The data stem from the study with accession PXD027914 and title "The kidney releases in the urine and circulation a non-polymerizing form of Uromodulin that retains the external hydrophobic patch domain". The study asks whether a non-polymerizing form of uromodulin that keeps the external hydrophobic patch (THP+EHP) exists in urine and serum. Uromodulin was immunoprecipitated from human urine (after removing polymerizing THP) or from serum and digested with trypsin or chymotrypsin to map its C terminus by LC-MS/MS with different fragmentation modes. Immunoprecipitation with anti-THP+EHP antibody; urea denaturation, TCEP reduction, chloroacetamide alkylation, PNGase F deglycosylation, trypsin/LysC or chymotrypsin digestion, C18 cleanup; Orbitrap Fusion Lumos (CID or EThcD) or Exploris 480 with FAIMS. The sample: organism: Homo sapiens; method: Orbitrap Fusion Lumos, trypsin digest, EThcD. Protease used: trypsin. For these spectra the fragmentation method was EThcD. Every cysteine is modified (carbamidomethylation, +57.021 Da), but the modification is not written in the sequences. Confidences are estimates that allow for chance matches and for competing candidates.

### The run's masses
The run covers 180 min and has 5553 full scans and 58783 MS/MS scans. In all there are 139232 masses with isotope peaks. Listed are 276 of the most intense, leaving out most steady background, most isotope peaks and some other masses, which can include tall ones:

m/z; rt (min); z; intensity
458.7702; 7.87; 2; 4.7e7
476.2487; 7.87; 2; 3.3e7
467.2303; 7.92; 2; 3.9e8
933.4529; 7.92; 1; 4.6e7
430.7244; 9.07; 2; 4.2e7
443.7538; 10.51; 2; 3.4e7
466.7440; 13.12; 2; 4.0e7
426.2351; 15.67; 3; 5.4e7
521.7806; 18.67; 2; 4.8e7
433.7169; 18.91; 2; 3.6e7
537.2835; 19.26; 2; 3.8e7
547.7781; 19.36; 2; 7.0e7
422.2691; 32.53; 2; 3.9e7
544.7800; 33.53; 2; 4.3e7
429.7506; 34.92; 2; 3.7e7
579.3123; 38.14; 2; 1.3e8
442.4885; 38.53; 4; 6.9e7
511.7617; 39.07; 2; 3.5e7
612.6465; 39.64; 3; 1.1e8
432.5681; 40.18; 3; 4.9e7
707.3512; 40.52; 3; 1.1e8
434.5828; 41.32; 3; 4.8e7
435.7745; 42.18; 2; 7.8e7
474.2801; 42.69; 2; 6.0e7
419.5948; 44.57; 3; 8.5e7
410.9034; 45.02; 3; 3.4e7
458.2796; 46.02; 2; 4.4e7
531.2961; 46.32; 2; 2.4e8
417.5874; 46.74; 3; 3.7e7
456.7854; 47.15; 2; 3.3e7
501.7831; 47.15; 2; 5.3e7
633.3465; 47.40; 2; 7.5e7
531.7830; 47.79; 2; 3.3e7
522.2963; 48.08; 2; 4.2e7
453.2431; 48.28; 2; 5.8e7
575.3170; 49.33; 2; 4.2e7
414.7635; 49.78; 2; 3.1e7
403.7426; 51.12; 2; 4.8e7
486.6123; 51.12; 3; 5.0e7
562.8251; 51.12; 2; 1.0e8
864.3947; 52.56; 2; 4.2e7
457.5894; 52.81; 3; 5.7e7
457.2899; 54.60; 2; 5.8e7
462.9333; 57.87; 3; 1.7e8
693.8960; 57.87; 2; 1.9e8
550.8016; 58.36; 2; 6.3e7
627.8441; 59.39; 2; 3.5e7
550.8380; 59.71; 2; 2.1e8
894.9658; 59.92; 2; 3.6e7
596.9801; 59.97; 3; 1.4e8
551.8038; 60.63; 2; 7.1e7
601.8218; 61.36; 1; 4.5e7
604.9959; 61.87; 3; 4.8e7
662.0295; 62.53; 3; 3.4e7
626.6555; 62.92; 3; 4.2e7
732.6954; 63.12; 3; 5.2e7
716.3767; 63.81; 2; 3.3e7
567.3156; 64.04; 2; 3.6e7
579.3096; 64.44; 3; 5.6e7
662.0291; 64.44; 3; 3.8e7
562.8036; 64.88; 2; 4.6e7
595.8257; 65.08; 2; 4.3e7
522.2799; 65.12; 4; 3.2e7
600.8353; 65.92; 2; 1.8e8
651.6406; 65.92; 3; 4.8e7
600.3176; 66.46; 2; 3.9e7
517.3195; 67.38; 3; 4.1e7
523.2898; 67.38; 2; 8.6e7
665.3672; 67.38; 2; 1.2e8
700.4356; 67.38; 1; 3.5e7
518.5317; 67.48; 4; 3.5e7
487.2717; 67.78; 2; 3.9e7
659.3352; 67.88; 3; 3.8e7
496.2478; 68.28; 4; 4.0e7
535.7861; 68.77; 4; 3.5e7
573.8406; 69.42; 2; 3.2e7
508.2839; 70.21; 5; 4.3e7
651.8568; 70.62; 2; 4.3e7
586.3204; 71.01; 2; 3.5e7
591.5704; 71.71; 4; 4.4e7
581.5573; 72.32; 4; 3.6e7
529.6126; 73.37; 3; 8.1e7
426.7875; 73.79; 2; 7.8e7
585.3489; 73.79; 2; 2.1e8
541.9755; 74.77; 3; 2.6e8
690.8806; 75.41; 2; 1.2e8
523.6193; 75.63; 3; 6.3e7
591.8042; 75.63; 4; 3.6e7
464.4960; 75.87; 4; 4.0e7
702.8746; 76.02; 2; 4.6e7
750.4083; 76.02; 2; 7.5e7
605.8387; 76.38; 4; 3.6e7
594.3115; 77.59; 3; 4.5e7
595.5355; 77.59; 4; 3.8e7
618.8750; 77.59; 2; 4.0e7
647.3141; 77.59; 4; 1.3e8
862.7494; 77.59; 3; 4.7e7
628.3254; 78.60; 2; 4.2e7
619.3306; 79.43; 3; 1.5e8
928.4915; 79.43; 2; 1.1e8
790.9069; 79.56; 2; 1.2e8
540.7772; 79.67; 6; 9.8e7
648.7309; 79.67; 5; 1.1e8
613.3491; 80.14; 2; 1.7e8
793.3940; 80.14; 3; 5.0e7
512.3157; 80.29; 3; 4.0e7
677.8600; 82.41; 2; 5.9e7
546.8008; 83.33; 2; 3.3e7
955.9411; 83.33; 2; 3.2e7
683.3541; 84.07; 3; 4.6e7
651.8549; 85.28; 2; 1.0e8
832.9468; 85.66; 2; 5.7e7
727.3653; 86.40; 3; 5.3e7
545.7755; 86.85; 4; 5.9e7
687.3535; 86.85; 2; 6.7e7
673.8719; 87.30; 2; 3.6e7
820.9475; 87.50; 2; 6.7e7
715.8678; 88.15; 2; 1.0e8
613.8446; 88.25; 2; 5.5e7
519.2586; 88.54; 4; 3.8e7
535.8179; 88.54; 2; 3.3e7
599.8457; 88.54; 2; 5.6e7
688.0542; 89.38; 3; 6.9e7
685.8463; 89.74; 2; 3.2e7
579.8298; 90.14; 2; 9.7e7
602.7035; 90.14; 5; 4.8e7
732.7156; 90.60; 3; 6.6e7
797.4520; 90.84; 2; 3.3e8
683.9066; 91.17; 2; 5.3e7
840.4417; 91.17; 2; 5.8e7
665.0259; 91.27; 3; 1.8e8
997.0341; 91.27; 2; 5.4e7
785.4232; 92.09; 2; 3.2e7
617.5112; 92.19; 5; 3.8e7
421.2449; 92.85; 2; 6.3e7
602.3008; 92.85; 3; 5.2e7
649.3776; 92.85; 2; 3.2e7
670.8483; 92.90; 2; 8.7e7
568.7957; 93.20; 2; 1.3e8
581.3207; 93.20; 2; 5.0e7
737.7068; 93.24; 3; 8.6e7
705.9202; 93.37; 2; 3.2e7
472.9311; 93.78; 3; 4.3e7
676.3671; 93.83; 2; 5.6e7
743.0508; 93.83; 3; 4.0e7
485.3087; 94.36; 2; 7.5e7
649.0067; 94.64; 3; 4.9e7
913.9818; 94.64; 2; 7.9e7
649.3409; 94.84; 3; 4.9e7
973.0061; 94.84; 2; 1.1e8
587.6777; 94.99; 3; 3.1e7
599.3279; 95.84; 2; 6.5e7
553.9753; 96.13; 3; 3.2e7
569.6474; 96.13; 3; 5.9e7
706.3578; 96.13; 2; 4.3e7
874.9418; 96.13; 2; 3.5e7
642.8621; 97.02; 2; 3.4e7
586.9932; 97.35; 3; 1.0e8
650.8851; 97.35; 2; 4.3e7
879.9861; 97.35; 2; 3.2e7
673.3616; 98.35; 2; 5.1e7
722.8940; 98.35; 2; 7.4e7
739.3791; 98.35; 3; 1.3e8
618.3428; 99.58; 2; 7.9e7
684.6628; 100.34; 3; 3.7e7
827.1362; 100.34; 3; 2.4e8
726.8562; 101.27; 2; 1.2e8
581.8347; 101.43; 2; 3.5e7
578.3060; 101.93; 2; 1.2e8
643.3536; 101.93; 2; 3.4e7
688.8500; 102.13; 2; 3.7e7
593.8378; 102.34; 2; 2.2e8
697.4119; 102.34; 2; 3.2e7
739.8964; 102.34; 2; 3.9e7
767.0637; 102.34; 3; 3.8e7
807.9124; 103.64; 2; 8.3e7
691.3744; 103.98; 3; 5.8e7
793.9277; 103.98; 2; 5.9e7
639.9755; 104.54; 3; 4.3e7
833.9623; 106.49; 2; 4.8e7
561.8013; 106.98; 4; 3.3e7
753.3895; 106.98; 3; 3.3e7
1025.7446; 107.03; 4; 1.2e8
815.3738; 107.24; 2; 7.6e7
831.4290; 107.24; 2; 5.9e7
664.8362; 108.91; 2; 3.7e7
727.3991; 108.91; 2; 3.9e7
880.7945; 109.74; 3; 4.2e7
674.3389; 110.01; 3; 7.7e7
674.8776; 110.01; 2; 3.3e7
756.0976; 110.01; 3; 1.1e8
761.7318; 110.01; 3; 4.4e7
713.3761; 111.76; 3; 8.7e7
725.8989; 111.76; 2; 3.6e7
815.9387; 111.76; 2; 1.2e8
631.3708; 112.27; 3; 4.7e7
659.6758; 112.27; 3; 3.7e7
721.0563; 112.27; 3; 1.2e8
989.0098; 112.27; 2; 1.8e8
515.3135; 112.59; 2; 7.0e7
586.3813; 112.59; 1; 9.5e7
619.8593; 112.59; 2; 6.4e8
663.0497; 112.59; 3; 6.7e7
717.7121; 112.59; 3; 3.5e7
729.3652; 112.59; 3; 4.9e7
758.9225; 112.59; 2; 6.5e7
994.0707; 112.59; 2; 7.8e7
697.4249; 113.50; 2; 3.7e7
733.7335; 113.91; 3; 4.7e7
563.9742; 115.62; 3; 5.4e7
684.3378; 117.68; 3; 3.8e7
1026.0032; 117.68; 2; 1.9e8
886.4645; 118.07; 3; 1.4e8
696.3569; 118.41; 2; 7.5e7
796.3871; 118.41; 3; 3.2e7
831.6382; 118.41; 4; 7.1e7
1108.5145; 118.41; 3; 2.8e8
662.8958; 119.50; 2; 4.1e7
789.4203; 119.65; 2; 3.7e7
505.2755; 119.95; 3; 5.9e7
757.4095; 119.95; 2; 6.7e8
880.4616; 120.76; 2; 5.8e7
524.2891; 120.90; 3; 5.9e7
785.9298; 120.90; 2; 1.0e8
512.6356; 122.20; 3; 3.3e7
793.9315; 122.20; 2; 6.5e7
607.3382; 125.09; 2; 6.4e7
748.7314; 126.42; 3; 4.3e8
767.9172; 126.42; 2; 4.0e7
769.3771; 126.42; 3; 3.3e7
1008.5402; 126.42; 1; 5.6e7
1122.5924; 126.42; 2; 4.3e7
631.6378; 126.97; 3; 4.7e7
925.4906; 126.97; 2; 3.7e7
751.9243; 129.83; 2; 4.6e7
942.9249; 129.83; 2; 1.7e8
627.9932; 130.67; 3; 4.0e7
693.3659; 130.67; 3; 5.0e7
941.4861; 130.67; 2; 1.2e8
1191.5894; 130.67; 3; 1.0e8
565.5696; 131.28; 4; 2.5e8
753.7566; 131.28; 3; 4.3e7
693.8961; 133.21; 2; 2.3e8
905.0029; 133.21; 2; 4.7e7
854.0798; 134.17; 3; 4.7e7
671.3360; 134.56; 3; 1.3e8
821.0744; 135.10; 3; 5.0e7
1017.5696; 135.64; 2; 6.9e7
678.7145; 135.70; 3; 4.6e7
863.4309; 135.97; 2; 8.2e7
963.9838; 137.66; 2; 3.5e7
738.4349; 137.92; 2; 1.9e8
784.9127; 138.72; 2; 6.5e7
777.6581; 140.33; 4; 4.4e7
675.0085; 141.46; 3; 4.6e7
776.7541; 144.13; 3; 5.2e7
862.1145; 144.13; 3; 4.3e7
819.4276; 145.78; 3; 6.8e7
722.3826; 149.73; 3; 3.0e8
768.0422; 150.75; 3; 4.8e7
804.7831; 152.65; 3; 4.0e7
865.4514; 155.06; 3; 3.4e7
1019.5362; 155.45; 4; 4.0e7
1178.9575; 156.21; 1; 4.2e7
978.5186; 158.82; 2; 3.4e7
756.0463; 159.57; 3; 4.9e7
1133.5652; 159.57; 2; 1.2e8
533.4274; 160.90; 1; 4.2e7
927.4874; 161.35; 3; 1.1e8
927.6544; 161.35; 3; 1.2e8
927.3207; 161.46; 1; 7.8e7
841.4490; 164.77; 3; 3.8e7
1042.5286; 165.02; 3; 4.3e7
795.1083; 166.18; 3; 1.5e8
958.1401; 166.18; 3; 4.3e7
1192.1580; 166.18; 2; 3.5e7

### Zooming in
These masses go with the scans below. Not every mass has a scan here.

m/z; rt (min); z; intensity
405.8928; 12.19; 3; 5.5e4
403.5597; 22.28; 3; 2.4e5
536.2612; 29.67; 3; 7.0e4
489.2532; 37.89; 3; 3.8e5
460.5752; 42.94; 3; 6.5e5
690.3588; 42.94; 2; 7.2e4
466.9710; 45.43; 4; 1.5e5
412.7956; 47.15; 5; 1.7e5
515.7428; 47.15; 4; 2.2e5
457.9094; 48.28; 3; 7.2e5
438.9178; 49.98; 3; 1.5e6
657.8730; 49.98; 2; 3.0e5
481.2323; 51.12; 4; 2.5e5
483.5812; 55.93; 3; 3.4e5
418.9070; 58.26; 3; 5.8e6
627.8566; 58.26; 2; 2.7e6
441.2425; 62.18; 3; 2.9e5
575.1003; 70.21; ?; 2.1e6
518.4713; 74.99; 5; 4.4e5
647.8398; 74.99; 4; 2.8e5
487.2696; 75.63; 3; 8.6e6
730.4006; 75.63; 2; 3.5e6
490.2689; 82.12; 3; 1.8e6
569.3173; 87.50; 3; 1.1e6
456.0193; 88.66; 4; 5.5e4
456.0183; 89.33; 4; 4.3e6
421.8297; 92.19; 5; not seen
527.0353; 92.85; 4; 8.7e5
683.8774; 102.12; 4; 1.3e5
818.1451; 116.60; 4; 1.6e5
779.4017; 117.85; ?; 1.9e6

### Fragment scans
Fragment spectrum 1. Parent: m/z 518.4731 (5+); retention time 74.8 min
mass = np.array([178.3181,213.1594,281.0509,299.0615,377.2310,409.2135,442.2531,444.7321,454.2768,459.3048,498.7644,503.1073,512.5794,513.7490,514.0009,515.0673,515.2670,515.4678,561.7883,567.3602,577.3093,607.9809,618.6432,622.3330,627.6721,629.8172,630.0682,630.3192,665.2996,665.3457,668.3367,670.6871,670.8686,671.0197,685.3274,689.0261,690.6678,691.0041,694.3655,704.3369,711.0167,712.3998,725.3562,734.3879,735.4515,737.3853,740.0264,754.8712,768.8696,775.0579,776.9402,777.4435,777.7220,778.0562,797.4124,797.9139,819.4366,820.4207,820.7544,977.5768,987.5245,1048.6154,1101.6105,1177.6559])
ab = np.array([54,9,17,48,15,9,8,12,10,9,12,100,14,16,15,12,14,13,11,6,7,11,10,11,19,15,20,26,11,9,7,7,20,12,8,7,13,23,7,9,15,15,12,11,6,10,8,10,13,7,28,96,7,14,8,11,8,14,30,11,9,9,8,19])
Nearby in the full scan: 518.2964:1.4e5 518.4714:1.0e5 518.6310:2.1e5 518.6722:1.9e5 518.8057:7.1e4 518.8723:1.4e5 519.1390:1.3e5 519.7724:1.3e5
Ion assignments: 442.2531 (y8++), 627.6721 (y16+++), 670.6871 (y17+++ +E), 694.3655 (y18+++ +A), 459.3048 (z4), 498.7644 (z9++), 734.3879 (z13++), 622.3330 (z16+++ +LFH), 665.3457 (z17+++ +E), 689.0261 (z18+++ +A), 725.3562 (c6), 561.7883 (c9++ +LFH), 797.4124 (c13++), 711.0167 (c18+++), 740.0264 (c19+++ +S), 777.7220 (c20+++ +L), 820.4207 (c21+++ +K), 515.0673 (precursor-NH3^5), 515.2670 (precursor-NH3^5 iso1), 515.4678 (precursor-NH3^5 iso2), 671.0197 (y17+++ iso1), 778.0562 (c20+++ iso1), 797.9139 (c13++ iso1), 820.7544 (c21+++ iso1)
Suggested sequence: HLEQAELFHFPLNEAAHESLKK [good, 90%]

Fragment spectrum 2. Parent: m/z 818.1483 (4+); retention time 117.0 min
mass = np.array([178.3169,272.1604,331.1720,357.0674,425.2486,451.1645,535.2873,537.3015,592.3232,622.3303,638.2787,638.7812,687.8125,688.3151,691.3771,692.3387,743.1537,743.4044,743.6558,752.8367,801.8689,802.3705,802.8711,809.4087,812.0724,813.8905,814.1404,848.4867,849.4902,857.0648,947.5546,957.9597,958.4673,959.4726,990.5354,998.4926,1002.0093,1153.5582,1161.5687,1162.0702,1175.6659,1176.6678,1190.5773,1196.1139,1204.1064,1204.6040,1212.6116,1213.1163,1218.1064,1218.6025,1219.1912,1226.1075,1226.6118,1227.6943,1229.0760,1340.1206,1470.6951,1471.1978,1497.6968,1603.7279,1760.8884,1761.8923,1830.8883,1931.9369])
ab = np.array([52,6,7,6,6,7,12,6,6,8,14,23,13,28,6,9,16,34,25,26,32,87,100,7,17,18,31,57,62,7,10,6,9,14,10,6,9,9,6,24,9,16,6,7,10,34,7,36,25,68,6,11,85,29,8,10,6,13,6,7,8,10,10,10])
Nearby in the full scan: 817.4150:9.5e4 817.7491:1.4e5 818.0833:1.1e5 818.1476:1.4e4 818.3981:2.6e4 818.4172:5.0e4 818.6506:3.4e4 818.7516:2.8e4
Ion assignments: 331.1720 (z3 +EAK), 1340.1206 (z26++), 592.3232 (c4), 1470.6951 (c27++), 813.8905 (precursor-NH3++++), 814.1404 (precursor-NH3++++ iso1), 1471.1978 (c27++ iso1)
Suggested sequence: LFQWNGDKAESGYACPSIAQTAATLQNEAK [tentative, 60%]
Probably co-isolated: QGQM[Oxidation]LTEDENIVEVPLTVQYK [z=3] - 537.3015 (y4), 848.4867 (y7), 947.5546 (y8), 1175.6659 (y10)

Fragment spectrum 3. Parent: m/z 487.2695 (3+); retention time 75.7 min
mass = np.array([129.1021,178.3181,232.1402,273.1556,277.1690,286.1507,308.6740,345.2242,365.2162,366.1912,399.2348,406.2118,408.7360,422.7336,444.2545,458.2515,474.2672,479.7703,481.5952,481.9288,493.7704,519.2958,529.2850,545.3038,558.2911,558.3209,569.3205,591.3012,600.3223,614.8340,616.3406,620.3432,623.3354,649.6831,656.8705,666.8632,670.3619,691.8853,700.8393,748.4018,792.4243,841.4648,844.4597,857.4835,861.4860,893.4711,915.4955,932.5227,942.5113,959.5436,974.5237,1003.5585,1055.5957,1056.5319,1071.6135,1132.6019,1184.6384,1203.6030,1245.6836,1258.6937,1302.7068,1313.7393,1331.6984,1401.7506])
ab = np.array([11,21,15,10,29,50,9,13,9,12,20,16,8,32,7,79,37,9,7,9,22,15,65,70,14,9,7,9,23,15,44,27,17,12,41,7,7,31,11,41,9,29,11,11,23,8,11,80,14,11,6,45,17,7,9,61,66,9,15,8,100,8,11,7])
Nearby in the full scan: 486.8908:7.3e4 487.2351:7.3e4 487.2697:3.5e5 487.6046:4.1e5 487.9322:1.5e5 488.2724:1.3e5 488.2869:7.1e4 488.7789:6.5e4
Ion assignments: 232.1402 (y2 +GR), 345.2242 (y3 +L), 474.2672 (y4 +E), 545.3038 (y5 +A), 273.1556 (y5++), 616.3406 (y6 +A), 308.6740 (y6++), 365.2162 (y7++ +L), 857.4835 (y8 +Q), 479.7703 (y9++ +T), 1071.6135 (y10 +I), 458.2515 (z4), 529.2850 (z5 +A), 600.3223 (z6 +A), 841.4648 (z8 +QL), 942.5113 (z9 +T), 1055.5957 (z10 +I), 1184.6384 (z11 +E), 656.8705 (z12++ +K), 366.1912 (b6++), 844.4597 (b7 +L), 422.7336 (b7++), 915.4955 (b8 +A), 493.7704 (b9++ +A), 558.2911 (b10++ +E), 614.8340 (b11++ +L), 277.1690 (c2 +MK), 406.2118 (c3 +E), 519.2958 (c4 +I), 620.3432 (c5 +T), 748.4018 (c6 +Q), 861.4860 (c7 +L), 932.5227 (c8 +A), 1003.5585 (c9 +A), 1132.6019 (c10 +E), 1245.6836 (c11 +L), 1302.7068 (c12 +G), 1313.7393 (z12+H), 481.5952 (precursor-NH3+++), 481.9288 (precursor-NH3+++ iso1)
Suggested sequence: MKEITQLAAELGR [firm, 99%]

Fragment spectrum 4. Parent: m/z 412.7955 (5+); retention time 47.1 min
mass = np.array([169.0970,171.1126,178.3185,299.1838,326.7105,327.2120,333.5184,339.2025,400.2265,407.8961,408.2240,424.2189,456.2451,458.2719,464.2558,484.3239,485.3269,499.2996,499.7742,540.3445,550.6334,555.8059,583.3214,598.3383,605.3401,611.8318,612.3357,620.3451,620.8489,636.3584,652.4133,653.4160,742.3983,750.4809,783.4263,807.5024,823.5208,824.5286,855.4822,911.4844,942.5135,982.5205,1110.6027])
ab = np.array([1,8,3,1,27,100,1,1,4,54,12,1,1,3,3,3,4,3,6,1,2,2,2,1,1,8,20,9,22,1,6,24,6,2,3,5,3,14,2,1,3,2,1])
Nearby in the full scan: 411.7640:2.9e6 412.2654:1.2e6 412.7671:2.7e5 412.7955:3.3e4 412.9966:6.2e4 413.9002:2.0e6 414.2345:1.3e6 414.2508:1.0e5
Ion assignments: no assignments
Suggested sequence: VDDHEKGVTAEDFTGFHR [tentative, 60%]

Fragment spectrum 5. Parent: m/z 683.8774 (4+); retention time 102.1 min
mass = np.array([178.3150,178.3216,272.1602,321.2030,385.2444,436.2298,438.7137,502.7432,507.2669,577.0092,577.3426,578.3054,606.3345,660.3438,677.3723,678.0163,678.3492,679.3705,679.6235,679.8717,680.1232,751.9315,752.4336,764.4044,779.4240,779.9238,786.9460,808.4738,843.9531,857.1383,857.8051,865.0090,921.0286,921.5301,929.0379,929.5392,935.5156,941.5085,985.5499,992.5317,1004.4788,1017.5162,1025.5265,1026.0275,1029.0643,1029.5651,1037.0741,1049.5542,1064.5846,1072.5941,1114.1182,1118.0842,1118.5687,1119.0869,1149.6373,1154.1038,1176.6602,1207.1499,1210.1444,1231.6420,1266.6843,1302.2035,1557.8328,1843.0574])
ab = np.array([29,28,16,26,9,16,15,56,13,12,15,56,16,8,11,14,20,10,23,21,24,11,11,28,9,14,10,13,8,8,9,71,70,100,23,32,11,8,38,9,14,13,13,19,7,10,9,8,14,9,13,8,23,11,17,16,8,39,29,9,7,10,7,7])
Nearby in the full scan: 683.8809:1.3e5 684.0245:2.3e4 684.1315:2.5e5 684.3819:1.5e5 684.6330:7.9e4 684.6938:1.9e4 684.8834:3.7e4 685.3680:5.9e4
Ion assignments: 865.0090 (y17++), 577.0092 (y17+++), 929.0379 (y18++ +Q), 1037.0741 (y20++ +SE), 1072.5941 (y21++ +A), 935.5156 (z9), 1176.6602 (z12 +GAI), 751.9315 (z15++ +QVV), 808.4738 (z16++ +L), 921.0286 (z18++ +QP), 985.5499 (z19++ +E), 1029.0643 (z20++ +S), 1064.5846 (z21++ +A), 1114.1182 (z22++ +V), 1149.6373 (z23++ +A), 1207.1499 (z24++ +D), 857.1383 (z25+++ +R), 660.3438 (b6), 438.7137 (b8++ +SE), 1004.4788 (b9 +Q), 502.7432 (b9++), 321.2030 (c2 +FR), 436.2298 (c3 +D), 507.2669 (c4 +A), 606.3345 (c5 +V), 677.3723 (c6 +A), 764.4044 (c7 +S), 1231.6420 (c11), 1557.8328 (c14 +QVV), 779.4240 (c14++), 992.5317 (c19++), 1049.5542 (c20++ +N), 1118.0842 (c21++ +H), 1210.1444 (c23++ +AL), 1266.6843 (c24++ +L), 1302.2035 (c25++ +A), 679.3705 (precursor-H2O++++), 679.6235 (precursor-NH3++++), 577.3426 (y17+++ iso1), 679.8717 (precursor-NH3++++ iso1), 680.1232 (precursor-NH3++++ iso2), 752.4336 (z15++ iso1), 779.9238 (c14++ iso1), 921.5301 (z18++ iso1), 929.5392 (y18++ iso1), 1029.5651 (z20++ iso1)
Suggested sequence: FRDAVASEQPLQVVGAINANHALLAK [firm, 99%]

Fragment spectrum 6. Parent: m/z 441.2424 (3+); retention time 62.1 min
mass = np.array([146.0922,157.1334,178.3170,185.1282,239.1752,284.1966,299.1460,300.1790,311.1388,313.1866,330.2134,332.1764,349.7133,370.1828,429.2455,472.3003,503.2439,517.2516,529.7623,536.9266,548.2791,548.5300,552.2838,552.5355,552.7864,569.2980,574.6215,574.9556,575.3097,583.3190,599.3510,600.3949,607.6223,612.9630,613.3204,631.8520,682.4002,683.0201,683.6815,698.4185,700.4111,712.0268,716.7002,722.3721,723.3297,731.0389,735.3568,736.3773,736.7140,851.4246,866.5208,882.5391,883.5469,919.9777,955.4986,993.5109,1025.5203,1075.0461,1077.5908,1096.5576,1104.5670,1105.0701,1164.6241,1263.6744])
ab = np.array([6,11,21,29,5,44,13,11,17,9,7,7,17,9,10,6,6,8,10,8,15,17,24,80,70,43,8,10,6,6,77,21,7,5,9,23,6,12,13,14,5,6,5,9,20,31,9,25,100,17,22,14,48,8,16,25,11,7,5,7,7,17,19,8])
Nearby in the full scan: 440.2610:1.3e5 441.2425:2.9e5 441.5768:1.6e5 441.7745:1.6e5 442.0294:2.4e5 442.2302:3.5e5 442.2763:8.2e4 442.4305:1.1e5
Ion assignments: 569.2980 (y9++), 472.3003 (z4), 600.3949 (z5 +K), 993.5109 (z8 +DYD), 185.1282 (b2 +AL), 313.1866 (b3 +Q), 330.2134 (c3 +ALQ), 723.3297 (c6 +DYD), 851.4246 (c7 +K), 1077.5908 (c9 +LI), 1164.6241 (c10 +S), 157.1334 (a2)
Suggested sequence: ALQDYDKLISR [firm, 99%]

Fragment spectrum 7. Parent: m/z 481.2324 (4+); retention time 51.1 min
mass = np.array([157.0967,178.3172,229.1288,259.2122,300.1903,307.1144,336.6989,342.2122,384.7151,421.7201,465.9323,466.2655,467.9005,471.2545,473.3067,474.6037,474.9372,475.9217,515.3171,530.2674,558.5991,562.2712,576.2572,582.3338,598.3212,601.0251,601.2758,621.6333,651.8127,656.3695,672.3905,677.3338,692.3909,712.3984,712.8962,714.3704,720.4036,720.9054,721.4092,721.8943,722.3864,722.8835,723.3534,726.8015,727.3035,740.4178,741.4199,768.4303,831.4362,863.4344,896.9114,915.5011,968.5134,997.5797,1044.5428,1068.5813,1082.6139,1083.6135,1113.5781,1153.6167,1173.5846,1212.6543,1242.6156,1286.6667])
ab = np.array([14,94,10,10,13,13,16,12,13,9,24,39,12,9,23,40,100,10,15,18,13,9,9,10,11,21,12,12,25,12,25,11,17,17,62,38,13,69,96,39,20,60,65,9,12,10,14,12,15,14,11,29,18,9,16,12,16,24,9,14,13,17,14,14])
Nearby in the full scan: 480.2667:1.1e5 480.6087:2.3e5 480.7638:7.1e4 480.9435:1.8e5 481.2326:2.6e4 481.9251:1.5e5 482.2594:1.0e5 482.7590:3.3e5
Ion assignments: 558.5991 (y15+++), 576.2572 (c10++), 726.8015 (c13++ +GDE), 896.9114 (c16++ +ALR), 714.3704 (y6-NH3), 727.3035 (c13++ iso1)
Suggested sequence: TFNDSFGHVEGDEALRK [good, 90%]

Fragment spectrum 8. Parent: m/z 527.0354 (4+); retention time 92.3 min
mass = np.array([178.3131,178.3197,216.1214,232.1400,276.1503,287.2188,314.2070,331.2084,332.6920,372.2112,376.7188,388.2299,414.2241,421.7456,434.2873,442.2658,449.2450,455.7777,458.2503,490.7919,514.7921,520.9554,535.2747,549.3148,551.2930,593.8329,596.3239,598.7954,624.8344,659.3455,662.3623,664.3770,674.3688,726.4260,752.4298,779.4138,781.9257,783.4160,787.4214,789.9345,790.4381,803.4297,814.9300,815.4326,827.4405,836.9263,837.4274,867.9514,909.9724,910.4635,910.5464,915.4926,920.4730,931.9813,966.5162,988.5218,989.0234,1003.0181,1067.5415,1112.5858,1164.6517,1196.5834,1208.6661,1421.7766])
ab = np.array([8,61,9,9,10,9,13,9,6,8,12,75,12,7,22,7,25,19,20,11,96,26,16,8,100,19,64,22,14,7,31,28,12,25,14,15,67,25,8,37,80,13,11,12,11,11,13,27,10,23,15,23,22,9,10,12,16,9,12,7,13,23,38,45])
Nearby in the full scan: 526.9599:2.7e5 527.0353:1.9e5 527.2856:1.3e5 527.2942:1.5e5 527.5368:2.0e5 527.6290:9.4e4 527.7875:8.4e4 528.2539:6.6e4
Ion assignments: 787.4214 (y13++), 726.4260 (z6), 910.5464 (z8 +AI), 455.7777 (z8++), 593.8329 (z10++ +FE), 662.3623 (z11++ +H), 779.4138 (z13++ +FS), 836.9263 (z14++ +D), 910.4635 (z15++ +F), 287.2188 (c2 +LR), 434.2873 (c3 +F), 549.3148 (c4 +D), 783.4160 (c6 +FS), 920.4730 (c7 +H), 1067.5415 (c8 +F), 1196.5834 (c9 +E), 598.7954 (c9++), 803.4297 (c13++), 867.9514 (c14++ +E), 931.9813 (c15++ +Q), 988.5218 (c16++ +I), 659.3455 (c16+++), 442.2658 (internal EAIK), 837.4274 (z14++ iso1), 989.0234 (c16++ iso1)
Suggested sequence: LRFDFSHFEAIKPEQIK [tentative, 50%]; LRFDFSHFEAIKPEQLK [tentative, 50%]
The sequence fits with Ile and with Leu.
Probably co-isolated: HTVISLTYIYGVGR [z=3] - 232.1400 (y2), 331.2084 (y3), 388.2299 (y4), 551.2930 (y5), 664.3770 (y6), 752.4298 (b7), 827.4405 (y7), 915.4926 (b8)

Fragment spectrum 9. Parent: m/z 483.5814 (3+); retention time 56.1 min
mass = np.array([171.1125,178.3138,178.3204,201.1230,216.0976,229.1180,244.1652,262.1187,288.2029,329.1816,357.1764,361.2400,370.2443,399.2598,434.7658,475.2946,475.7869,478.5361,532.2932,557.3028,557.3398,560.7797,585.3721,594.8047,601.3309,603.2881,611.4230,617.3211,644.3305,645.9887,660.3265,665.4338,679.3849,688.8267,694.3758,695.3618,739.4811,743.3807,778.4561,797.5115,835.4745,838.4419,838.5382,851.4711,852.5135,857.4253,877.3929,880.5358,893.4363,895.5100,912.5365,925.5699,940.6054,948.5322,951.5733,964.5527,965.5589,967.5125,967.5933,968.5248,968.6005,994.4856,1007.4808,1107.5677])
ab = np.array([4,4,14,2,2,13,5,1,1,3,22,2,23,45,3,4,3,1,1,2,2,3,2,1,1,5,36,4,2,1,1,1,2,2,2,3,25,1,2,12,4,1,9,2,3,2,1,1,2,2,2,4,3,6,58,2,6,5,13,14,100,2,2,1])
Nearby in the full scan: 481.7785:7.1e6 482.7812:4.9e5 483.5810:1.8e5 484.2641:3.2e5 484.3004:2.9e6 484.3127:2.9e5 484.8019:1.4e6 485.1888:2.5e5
Ion assignments: 244.1652 (y2 +PK), 560.7797 (y9++), 617.3211 (y10++ +L), 893.4363 (z7), 1007.4808 (z8 +N), 216.0976 (b2 +SQ), 329.1816 (b3 +L), 603.2881 (b10++), 557.3028 (c5), 743.3807 (c6 +W), 857.4253 (c7 +N), 994.4856 (c8 +H), 1107.5677 (c9 +L), 660.3265 (c11++ +DP)
Suggested sequence: SQLPNWNHLDPK [good, 90%]

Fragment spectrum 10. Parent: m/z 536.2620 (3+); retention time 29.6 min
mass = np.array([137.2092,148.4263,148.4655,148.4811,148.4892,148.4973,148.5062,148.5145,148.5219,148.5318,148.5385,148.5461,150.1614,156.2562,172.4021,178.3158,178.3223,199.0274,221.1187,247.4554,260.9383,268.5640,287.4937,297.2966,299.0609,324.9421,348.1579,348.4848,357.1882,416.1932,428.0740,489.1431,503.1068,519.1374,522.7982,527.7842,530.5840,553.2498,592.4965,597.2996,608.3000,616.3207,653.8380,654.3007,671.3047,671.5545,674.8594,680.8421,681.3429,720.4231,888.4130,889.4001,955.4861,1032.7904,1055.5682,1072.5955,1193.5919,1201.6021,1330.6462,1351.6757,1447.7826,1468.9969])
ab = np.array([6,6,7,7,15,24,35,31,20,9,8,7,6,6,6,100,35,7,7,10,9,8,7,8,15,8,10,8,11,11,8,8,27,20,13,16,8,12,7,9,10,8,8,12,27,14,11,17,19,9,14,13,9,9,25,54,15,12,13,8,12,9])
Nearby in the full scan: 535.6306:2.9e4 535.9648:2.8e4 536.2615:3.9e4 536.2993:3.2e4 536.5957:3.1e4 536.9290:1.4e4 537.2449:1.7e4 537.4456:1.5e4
Ion assignments: 416.1932 (c3 +WDP), 553.2498 (c4 +H), 654.3007 (c5 +T), 888.4130 (c7 +HP), 1201.6021 (c10 +IVT), 1330.6462 (c11 +E), 955.4861 (z8+H), 1193.5919 (z10+H), 530.5840 (precursor-NH3+++)
Suggested sequence: WDPHTHPIVTEM[Oxidation]K [tentative, 50%]

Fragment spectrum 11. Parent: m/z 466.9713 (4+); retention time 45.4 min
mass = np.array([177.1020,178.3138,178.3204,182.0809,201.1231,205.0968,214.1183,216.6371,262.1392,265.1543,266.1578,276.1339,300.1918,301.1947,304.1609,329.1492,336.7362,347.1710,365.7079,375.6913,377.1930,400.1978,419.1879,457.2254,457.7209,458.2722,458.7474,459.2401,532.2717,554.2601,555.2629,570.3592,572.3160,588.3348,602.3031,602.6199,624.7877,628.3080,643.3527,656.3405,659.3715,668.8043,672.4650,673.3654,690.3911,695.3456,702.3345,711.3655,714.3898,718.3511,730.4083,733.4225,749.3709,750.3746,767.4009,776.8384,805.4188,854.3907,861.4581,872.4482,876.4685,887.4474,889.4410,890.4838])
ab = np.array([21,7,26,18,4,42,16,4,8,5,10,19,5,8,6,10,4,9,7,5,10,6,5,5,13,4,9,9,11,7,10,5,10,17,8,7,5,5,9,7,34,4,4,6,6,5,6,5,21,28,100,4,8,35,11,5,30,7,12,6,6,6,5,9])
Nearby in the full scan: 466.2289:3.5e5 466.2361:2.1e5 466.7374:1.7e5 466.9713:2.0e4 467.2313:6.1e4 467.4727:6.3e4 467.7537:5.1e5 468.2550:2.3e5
Ion assignments: 216.6371 (y3++ +TRR), 624.7877 (c11++), 854.3907 (c15++), 377.1930 (y6-H2O++)
Suggested sequence: YQMSDAGLLDHSDTRR [tentative, 60%]

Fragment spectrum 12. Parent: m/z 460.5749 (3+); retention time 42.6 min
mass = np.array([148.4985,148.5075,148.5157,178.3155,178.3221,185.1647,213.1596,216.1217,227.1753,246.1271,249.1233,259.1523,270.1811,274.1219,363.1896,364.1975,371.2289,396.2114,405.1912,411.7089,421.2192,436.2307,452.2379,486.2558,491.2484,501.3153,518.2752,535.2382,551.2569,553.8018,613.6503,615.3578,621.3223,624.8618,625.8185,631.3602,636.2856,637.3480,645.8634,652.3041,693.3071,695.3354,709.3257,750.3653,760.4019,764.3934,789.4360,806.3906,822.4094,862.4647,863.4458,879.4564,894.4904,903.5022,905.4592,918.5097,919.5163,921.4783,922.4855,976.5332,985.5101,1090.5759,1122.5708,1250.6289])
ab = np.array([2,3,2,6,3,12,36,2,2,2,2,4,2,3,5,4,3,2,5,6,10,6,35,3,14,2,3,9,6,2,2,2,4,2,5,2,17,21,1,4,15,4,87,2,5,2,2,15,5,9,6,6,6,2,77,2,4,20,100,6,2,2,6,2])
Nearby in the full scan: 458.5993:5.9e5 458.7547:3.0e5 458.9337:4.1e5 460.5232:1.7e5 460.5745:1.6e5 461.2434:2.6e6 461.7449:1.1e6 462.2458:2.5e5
Ion assignments: 553.8018 (y10++), 259.1523 (z3 +AGK), 396.2114 (z4 +H), 621.3223 (z6 +QP), 750.3653 (z7 +E), 863.4458 (z8 +L), 976.5332 (z9 +L), 1090.5759 (z10 +N), 274.1219 (b2 +CI), 405.1912 (c3 +CIN), 518.2752 (c4 +L), 631.3602 (c5 +L), 760.4019 (c6 +E), 985.5101 (c8 +QP), 1122.5708 (c9 +H), 1250.6289 (c11 +AG), 625.8185 (c11++), 246.1271 (a2)
Suggested sequence: CINLLEQPHAGK [good, 90%]
Probably co-isolated: VLGTDGFGR [z=2] - 213.1596 (b2), 270.1811 (b3), 371.2289 (b4), 436.2307 (y4), 486.2558 (b5), 551.2569 (y5), 652.3041 (y6), 709.3257 (y7), 822.4094 (y8)

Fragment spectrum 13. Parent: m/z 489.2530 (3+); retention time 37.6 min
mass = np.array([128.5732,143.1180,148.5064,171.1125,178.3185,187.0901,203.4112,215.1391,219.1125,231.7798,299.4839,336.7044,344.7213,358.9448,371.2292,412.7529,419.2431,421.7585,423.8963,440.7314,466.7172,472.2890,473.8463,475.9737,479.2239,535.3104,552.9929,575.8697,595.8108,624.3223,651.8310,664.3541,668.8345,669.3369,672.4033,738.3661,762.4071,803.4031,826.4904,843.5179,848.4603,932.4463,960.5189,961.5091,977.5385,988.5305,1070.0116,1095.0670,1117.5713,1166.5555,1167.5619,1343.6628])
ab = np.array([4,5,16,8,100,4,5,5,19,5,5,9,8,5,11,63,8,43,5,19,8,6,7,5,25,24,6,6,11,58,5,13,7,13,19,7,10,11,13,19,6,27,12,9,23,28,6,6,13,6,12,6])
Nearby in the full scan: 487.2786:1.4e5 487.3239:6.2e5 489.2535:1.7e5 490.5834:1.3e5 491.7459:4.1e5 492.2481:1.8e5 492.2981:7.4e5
Ion assignments: 595.8108 (y11++), 624.3223 (y12++ +G), 535.3104 (z5), 664.3541 (z6 +E), 988.5305 (z9 +NPI), 1117.5713 (z10 +E), 651.8310 (z13++ +AGG), 219.1125 (b2 +FA), 479.2239 (c5), 803.4031 (c8 +NPI), 932.4463 (c9 +E), 1166.5555 (c11 +HP), 668.8345 (c13++ +AV)
Suggested sequence: FAGGENPIEHPAVK [firm, 99%]

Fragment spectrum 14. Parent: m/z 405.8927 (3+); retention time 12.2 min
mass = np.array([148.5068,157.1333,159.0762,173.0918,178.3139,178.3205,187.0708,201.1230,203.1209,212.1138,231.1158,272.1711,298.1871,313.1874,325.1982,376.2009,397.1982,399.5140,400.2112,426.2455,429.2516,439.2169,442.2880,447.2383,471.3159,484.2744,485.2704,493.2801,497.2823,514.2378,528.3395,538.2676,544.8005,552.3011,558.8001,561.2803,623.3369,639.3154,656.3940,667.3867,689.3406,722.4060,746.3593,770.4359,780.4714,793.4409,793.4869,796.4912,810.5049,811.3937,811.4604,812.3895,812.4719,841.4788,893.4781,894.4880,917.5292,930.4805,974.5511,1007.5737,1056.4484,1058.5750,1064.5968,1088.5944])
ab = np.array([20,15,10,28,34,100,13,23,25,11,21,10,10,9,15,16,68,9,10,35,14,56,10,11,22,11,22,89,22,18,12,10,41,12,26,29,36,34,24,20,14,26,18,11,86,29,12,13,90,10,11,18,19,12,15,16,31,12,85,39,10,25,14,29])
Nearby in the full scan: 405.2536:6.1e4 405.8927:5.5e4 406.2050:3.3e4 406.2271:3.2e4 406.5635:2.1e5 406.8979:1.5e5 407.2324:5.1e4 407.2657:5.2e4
Ion assignments: 429.2516 (y8++), 493.2801 (y9++ +Q), 558.8001 (y10++ +M), 471.3159 (z4), 528.3395 (z5 +G), 656.3940 (z6 +Q), 770.4359 (z7 +N), 841.4788 (z8 +A), 485.2704 (z9++ +Q), 231.1158 (b2 +VM), 376.2009 (c3 +VMQ), 447.2383 (c4 +A), 561.2803 (c5 +N), 689.3406 (c6 +Q), 746.3593 (c7 +G), 930.4805 (c9 +AL), 1058.5750 (c10 +K), 203.1209 (a2)
Suggested sequence: VMQANQGALKR [firm, 99%]

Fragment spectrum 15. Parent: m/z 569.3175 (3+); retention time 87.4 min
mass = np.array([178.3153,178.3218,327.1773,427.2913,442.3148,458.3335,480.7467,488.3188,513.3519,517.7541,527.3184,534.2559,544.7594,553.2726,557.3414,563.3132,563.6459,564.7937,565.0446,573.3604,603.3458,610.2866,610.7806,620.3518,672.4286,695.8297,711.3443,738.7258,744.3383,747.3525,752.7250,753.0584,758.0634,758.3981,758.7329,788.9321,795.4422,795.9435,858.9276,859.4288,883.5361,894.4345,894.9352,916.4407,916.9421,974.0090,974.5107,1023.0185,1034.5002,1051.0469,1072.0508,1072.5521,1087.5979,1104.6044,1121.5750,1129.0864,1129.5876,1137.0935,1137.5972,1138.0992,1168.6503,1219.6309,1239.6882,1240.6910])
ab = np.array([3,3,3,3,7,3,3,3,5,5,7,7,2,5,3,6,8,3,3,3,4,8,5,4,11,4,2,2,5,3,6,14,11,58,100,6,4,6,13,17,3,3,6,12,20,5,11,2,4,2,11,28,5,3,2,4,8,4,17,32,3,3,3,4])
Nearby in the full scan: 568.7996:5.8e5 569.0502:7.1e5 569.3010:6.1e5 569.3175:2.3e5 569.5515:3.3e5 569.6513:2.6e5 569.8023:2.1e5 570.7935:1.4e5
Ion assignments: 620.3518 (z5), 1104.6044 (z9), 1219.6309 (z10 +D), 488.3188 (c4), 603.3458 (c5 +D), 1087.5979 (c9), 788.9321 (c13++), 563.3132 (precursor-H2O+++), 563.6459 (precursor-NH3+++)
Suggested sequence: QLTKDEILELYVNK [good, 90%]

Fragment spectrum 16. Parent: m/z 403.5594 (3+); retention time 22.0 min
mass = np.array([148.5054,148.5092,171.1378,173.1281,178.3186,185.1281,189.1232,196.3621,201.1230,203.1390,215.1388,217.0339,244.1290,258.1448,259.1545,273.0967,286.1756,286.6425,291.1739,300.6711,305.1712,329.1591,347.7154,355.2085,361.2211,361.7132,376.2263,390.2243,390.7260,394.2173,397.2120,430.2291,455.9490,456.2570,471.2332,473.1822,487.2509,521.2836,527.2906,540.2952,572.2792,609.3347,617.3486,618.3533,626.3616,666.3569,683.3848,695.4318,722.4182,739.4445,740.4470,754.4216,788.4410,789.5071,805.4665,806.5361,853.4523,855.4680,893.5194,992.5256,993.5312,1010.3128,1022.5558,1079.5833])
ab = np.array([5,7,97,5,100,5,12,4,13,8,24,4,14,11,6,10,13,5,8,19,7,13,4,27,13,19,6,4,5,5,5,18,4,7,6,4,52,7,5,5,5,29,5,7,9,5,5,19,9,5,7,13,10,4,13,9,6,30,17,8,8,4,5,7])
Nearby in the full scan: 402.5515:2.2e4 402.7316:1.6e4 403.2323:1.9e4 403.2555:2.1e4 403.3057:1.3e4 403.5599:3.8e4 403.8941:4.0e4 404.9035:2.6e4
Ion assignments: 430.2291 (y4), 487.2509 (y5 +G), 244.1290 (y5++), 300.6711 (y6++ +I), 471.2332 (z5), 683.3848 (z7 +VI), 754.4216 (z8 +A), 855.4680 (z9 +T), 992.5256 (z10 +H), 201.1230 (b2 +SL), 609.3347 (b6), 305.1712 (b6++), 722.4182 (b7 +I), 361.7132 (b7++), 390.2243 (b8++ +G), 355.2085 (c3 +SLH), 456.2570 (c4 +T), 527.2906 (c5 +A), 626.3616 (c6 +V), 739.4445 (c7 +I), 893.5194 (c9 +GP), 1022.5558 (c10 +E), 1079.5833 (c11 +G), 540.2952 (c11++), 189.1232 (z2+H), 993.5312 (z10+H), 173.1281 (a2)
Suggested sequence: SLHTAVIGPEGK [firm, 99%]

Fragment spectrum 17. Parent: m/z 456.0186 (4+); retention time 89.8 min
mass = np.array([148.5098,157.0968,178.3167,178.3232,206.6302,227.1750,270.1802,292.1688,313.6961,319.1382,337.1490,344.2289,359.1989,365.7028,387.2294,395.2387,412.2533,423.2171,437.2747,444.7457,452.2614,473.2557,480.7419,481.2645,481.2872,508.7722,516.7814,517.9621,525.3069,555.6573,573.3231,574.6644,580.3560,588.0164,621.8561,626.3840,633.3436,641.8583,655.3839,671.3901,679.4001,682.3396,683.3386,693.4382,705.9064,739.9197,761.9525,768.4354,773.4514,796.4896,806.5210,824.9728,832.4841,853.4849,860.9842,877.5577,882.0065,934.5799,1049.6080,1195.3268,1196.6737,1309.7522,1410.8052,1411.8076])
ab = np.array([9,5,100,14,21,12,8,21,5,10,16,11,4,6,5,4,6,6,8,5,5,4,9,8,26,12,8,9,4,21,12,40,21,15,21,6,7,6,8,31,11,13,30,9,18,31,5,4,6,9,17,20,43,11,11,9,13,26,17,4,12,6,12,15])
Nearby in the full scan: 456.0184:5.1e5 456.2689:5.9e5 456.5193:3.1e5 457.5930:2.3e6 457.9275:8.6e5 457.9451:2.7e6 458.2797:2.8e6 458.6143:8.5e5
Ion assignments: 395.2387 (y6++), 481.2645 (y8++ +GD), 516.7814 (y9++ +A), 573.3231 (y10++ +I), 679.4001 (y12++ +VI), 517.9621 (y14+++ +GH), 555.6573 (y15+++ +L), 574.6644 (y16+++ +G), 412.2533 (z3 +RPR), 206.6302 (z3++), 626.3840 (z5 +LT), 313.6961 (z5++), 773.4514 (z6 +F), 387.2294 (z6++), 444.7457 (z7++ +D), 473.2557 (z8++ +G), 508.7722 (z9++ +A), 621.8561 (z11++ +II), 671.3901 (z12++ +V), 739.9197 (z13++ +H), 768.4354 (z14++ +G), 824.9728 (z15++ +L), 853.4849 (z16++ +G), 157.0968 (b2 +VG), 270.1802 (b3 +L), 344.2289 (c4), 481.2872 (c5 +H), 580.3560 (c6 +V), 693.4382 (c7 +I), 806.5210 (c8 +I), 877.5577 (c9 +A), 934.5799 (c10 +G), 1049.6080 (c11 +D), 525.3069 (c11++), 1196.6737 (c12 +F), 1309.7522 (c13 +L), 655.3839 (c13++), 1410.8052 (c14 +T), 705.9064 (c14++), 832.4841 (c16++ +RP), 227.1750 (internal II), 1411.8076 (c14 iso1)
Suggested sequence: VGLGHVIIAGDFLTRPR [fair, 75%]; VGLGHVIIAGDFITRPR [speculative, 25%]
The sequence fits with Ile and with Leu.

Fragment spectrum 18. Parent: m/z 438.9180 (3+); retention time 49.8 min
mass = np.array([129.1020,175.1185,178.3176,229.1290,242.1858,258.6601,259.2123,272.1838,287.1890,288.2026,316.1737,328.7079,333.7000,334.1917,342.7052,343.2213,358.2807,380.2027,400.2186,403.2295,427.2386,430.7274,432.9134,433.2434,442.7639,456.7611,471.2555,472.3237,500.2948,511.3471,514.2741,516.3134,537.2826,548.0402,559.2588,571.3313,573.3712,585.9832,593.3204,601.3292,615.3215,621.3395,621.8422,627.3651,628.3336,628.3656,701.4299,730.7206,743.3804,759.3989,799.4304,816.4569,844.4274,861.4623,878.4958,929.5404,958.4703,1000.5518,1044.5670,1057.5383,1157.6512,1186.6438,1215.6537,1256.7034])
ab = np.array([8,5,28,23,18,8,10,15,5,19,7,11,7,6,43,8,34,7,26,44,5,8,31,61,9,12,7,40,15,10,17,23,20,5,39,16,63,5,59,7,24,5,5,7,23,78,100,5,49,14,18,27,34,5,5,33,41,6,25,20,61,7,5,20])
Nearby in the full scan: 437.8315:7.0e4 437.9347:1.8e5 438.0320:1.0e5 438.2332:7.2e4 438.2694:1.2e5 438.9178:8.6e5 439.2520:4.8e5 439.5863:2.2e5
Ion assignments: 175.1185 (y1 +R), 288.2026 (y2 +L), 403.2295 (y3 +D), 516.3134 (y4 +I), 258.6601 (y4++), 316.1737 (y5++ +D), 759.3989 (y6 +Q), 380.2027 (y6++), 430.7274 (y7++ +T), 537.2826 (y9++ +VN), 601.3292 (y10++ +K), 272.1838 (z2 +LR), 500.2948 (z4 +ID), 615.3215 (z5 +D), 743.3804 (z6 +Q), 844.4274 (z7 +T), 958.4703 (z8 +N), 1057.5383 (z9 +V), 593.3204 (z10++ +K), 242.1858 (b2 +LK), 342.7052 (b6++), 799.4304 (b7 +D), 400.2186 (b7++), 456.7611 (b8++ +I), 514.2741 (b9++ +D), 259.2123 (c2 +LK), 358.2807 (c3 +V), 472.3237 (c4 +N), 573.3712 (c5 +T), 287.1890 (c5++), 701.4299 (c6 +Q), 816.4569 (c7 +D), 929.5404 (c8 +I), 1044.5670 (c9 +D), 1157.6512 (c10 +L), 1186.6438 (z10+H), 333.7000 (b6-H2O++), 334.1917 (b6-NH3++), 432.9134 (precursor-H2O+++), 433.2434 (precursor-NH3+++)
Suggested sequence: LKVNTQDIDLR [firm, 99%]

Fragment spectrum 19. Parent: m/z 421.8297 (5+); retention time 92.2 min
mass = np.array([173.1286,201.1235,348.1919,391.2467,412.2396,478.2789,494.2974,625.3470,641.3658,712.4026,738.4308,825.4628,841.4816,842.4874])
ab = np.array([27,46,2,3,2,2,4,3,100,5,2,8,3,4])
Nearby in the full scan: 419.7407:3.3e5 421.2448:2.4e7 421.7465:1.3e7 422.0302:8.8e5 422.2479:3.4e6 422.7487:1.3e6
Ion assignments: no assignments
Suggested sequence: LRFDFSHFEAIKPEQIK [speculative, 30%]; LRFDFSHFEAIKPEQLK [speculative, 30%]
The sequence fits with Ile and with Leu.

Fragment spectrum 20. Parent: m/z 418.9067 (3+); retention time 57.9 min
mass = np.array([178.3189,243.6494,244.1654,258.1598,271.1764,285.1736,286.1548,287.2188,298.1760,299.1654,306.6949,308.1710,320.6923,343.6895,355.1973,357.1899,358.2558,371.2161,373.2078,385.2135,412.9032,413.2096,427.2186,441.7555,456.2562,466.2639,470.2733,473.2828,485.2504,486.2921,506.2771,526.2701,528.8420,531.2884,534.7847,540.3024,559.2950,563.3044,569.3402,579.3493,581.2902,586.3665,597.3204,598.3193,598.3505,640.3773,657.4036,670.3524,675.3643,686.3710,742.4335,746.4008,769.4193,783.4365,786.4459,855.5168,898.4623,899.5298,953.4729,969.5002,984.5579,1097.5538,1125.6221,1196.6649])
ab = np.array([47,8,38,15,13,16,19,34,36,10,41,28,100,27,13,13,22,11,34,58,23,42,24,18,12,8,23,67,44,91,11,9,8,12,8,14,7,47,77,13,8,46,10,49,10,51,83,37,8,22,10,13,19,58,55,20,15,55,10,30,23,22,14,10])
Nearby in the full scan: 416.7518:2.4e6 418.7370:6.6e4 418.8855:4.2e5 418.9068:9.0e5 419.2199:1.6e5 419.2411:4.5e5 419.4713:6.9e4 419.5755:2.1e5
Ion assignments: 244.1654 (y2 +PK), 373.2078 (y3 +E), 486.2921 (y4 +L), 243.6494 (y4++), 308.1710 (y5++ +E), 686.3710 (y6 +A), 343.6895 (y6++), 357.1899 (z3 +EPK), 470.2733 (z4 +L), 670.3524 (z6 +AE), 783.4365 (z7 +L), 898.4623 (z8 +D), 969.5002 (z9 +A), 485.2504 (z9++), 563.3044 (z10++ +R), 456.2562 (b4), 569.3402 (b5 +L), 285.1736 (b5++), 640.3773 (b6 +A), 320.6923 (b6++), 769.4193 (b7 +E), 385.2135 (b7++), 441.7555 (b8++ +L), 506.2771 (b9++ +E), 287.2188 (c2 +LR), 358.2558 (c3 +A), 473.2828 (c4 +D), 586.3665 (c5 +L), 657.4036 (c6 +A), 786.4459 (c7 +E), 899.5298 (c8 +L), 1125.6221 (c10 +EP), 355.1973 (y3-H2O), 597.3204 (y5-H2O), 299.1654 (y5-H2O++), 412.9032 (precursor-H2O+++)
Suggested sequence: LRADLAELEPK [firm, 99%]

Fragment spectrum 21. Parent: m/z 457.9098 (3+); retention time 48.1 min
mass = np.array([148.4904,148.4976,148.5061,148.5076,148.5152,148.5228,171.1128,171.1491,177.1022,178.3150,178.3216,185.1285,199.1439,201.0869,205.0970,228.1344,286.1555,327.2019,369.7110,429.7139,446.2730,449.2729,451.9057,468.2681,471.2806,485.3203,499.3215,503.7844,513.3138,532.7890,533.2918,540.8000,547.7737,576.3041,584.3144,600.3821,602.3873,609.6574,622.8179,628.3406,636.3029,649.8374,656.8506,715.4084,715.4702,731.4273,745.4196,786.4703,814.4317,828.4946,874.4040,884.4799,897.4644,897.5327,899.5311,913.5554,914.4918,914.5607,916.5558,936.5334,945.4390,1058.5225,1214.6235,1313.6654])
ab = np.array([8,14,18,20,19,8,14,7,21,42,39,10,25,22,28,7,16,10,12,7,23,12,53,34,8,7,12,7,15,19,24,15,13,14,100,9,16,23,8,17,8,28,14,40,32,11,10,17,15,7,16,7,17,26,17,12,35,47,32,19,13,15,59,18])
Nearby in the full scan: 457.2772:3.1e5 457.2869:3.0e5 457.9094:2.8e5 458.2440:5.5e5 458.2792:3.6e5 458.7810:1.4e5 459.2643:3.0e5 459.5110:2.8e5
Ion assignments: 540.8000 (y9++), 584.3144 (y10++ +S), 499.3215 (z4), 468.2681 (z8++), 532.7890 (z9++ +E), 576.3041 (z10++ +S), 649.8374 (z11++ +F), 205.0970 (b2 +GF), 874.4040 (c8), 945.4390 (c9 +A), 1058.5225 (c10 +L), 1214.6235 (c11 +R), 936.5334 (z8+H), 177.1022 (a2), 451.9057 (precursor-H2O+++), 533.2918 (z9++ iso1)
Suggested sequence: GFSEDAIHALRR [firm, 99%]

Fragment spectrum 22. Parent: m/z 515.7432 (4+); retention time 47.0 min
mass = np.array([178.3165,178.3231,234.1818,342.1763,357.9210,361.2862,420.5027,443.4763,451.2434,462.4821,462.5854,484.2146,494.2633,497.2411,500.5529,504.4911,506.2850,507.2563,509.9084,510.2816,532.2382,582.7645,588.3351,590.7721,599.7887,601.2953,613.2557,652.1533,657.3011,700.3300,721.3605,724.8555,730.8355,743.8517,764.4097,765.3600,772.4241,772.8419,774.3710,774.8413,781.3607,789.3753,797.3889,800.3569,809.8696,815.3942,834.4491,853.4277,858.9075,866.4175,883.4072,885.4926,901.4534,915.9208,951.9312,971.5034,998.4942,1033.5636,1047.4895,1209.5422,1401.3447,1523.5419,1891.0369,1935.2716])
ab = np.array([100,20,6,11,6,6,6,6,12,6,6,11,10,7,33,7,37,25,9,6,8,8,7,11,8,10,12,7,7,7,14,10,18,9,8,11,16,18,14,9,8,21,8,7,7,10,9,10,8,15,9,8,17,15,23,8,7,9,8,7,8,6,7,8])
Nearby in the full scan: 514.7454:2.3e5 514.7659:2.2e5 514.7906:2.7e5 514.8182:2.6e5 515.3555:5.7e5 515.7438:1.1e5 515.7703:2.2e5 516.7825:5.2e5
Ion assignments: 590.7721 (y10++), 797.3889 (y14++), 601.2953 (z5), 532.2382 (z9++), 582.7645 (z10++ +T), 724.8555 (z13++ +KGV), 789.3753 (z14++ +E), 772.8419 (b14++), 484.2146 (c4), 613.2557 (c5 +E), 998.4942 (c9), 599.7887 (c11++ +AE), 657.3011 (c12++ +D), 730.8355 (c13++ +F), 809.8696 (c15++ +TG), 883.4072 (c16++ +F), 951.9312 (c17++ +H)
Suggested sequence: VDDHEKGVTAEDFTGFHR [firm, 99%]

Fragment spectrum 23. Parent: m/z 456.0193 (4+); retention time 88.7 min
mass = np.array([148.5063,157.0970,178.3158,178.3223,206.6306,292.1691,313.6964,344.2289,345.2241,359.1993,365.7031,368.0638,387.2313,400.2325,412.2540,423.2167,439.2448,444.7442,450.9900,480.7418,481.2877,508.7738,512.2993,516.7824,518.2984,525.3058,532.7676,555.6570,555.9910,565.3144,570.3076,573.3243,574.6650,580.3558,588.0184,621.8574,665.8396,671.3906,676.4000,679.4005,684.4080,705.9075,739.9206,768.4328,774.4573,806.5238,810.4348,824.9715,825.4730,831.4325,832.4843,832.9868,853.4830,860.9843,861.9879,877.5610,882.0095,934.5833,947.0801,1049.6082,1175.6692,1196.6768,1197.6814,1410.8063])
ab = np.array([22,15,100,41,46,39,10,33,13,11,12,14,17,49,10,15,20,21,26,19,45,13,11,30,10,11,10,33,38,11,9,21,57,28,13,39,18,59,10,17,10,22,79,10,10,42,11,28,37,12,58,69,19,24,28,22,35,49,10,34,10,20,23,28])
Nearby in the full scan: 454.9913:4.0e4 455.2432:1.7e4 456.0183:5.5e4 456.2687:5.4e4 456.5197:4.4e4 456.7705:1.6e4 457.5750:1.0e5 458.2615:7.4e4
Ion assignments: 516.7824 (y9++), 573.3243 (y10++ +I), 679.4005 (y12++ +VI), 832.9868 (y15++ +LGH), 555.6570 (y15+++), 574.6650 (y16+++ +G), 412.2540 (z3 +RPR), 206.6306 (z3++), 313.6964 (z5++ +LT), 387.2313 (z6++ +F), 444.7442 (z7++ +D), 508.7738 (z9++ +AG), 565.3144 (z10++ +I), 621.8574 (z11++ +I), 671.3906 (z12++ +V), 739.9206 (z13++ +H), 768.4328 (z14++ +G), 824.9715 (z15++ +L), 853.4830 (z16++ +G), 157.0970 (b2 +VG), 344.2289 (c4), 481.2877 (c5 +H), 580.3558 (c6 +V), 806.5238 (c8 +II), 877.5610 (c9 +A), 934.5833 (c10 +G), 1049.6082 (c11 +D), 525.3058 (c11++), 1196.6768 (c12 +F), 1410.8063 (c14 +LT), 705.9075 (c14++), 832.4843 (c16++ +RP), 774.4573 (z6+H), 555.9910 (y15+++ iso1), 825.4730 (z15++ iso1), 1197.6814 (c12 iso1)
Suggested sequence: VGLGHVIIAGDFLTRPR [fair, 75%]; VGLGHVIIAGDFITRPR [speculative, 25%]
The sequence fits with Ile and with Leu.

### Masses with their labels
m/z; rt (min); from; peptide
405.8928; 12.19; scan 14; VMQANQGALKR
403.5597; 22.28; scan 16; SLHTAVIGPEGK
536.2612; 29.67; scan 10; WDPHTHPIVTEM[Oxidation]K (uncertain)
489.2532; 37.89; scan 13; FAGGENPIEHPAVK
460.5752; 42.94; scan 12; CINLLEQPHAGK
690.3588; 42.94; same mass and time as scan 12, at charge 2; CINLLEQPHAGK
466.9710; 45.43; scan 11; YQMSDAGLLDHSDTRR (uncertain)
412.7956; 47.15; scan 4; VDDHEKGVTAEDFTGFHR (uncertain)
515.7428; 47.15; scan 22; VDDHEKGVTAEDFTGFHR
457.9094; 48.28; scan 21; GFSEDAIHALRR
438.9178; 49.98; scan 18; LKVNTQDIDLR
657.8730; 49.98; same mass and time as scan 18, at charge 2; LKVNTQDIDLR
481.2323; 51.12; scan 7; TFNDSFGHVEGDEALRK
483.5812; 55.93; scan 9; SQLPNWNHLDPK
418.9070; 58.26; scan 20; LRADLAELEPK
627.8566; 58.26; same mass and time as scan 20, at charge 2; LRADLAELEPK
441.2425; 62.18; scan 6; ALQDYDKLISR
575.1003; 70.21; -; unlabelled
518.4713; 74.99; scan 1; HLEQAELFHFPLNEAAHESLKK
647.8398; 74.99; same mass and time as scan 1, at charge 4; HLEQAELFHFPLNEAAHESLKK
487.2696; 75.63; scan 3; MKEITQLAAELGR
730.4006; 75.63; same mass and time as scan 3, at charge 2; MKEITQLAAELGR
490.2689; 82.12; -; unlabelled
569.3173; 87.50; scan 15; QLTKDEILELYVNK
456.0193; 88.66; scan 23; VGLGHVIIAGDFLTRPR (I or L uncertain)
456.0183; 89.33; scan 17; VGLGHVIIAGDFLTRPR (I or L uncertain)
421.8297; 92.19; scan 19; LRFDFSHFEAIKPEQIK (only a guess)
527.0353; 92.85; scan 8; LRFDFSHFEAIKPEQIK (I or L uncertain)
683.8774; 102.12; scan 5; FRDAVASEQPLQVVGAINANHALLAK
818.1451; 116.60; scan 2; LFQWNGDKAESGYACPSIAQTAATLQNEAK (uncertain)
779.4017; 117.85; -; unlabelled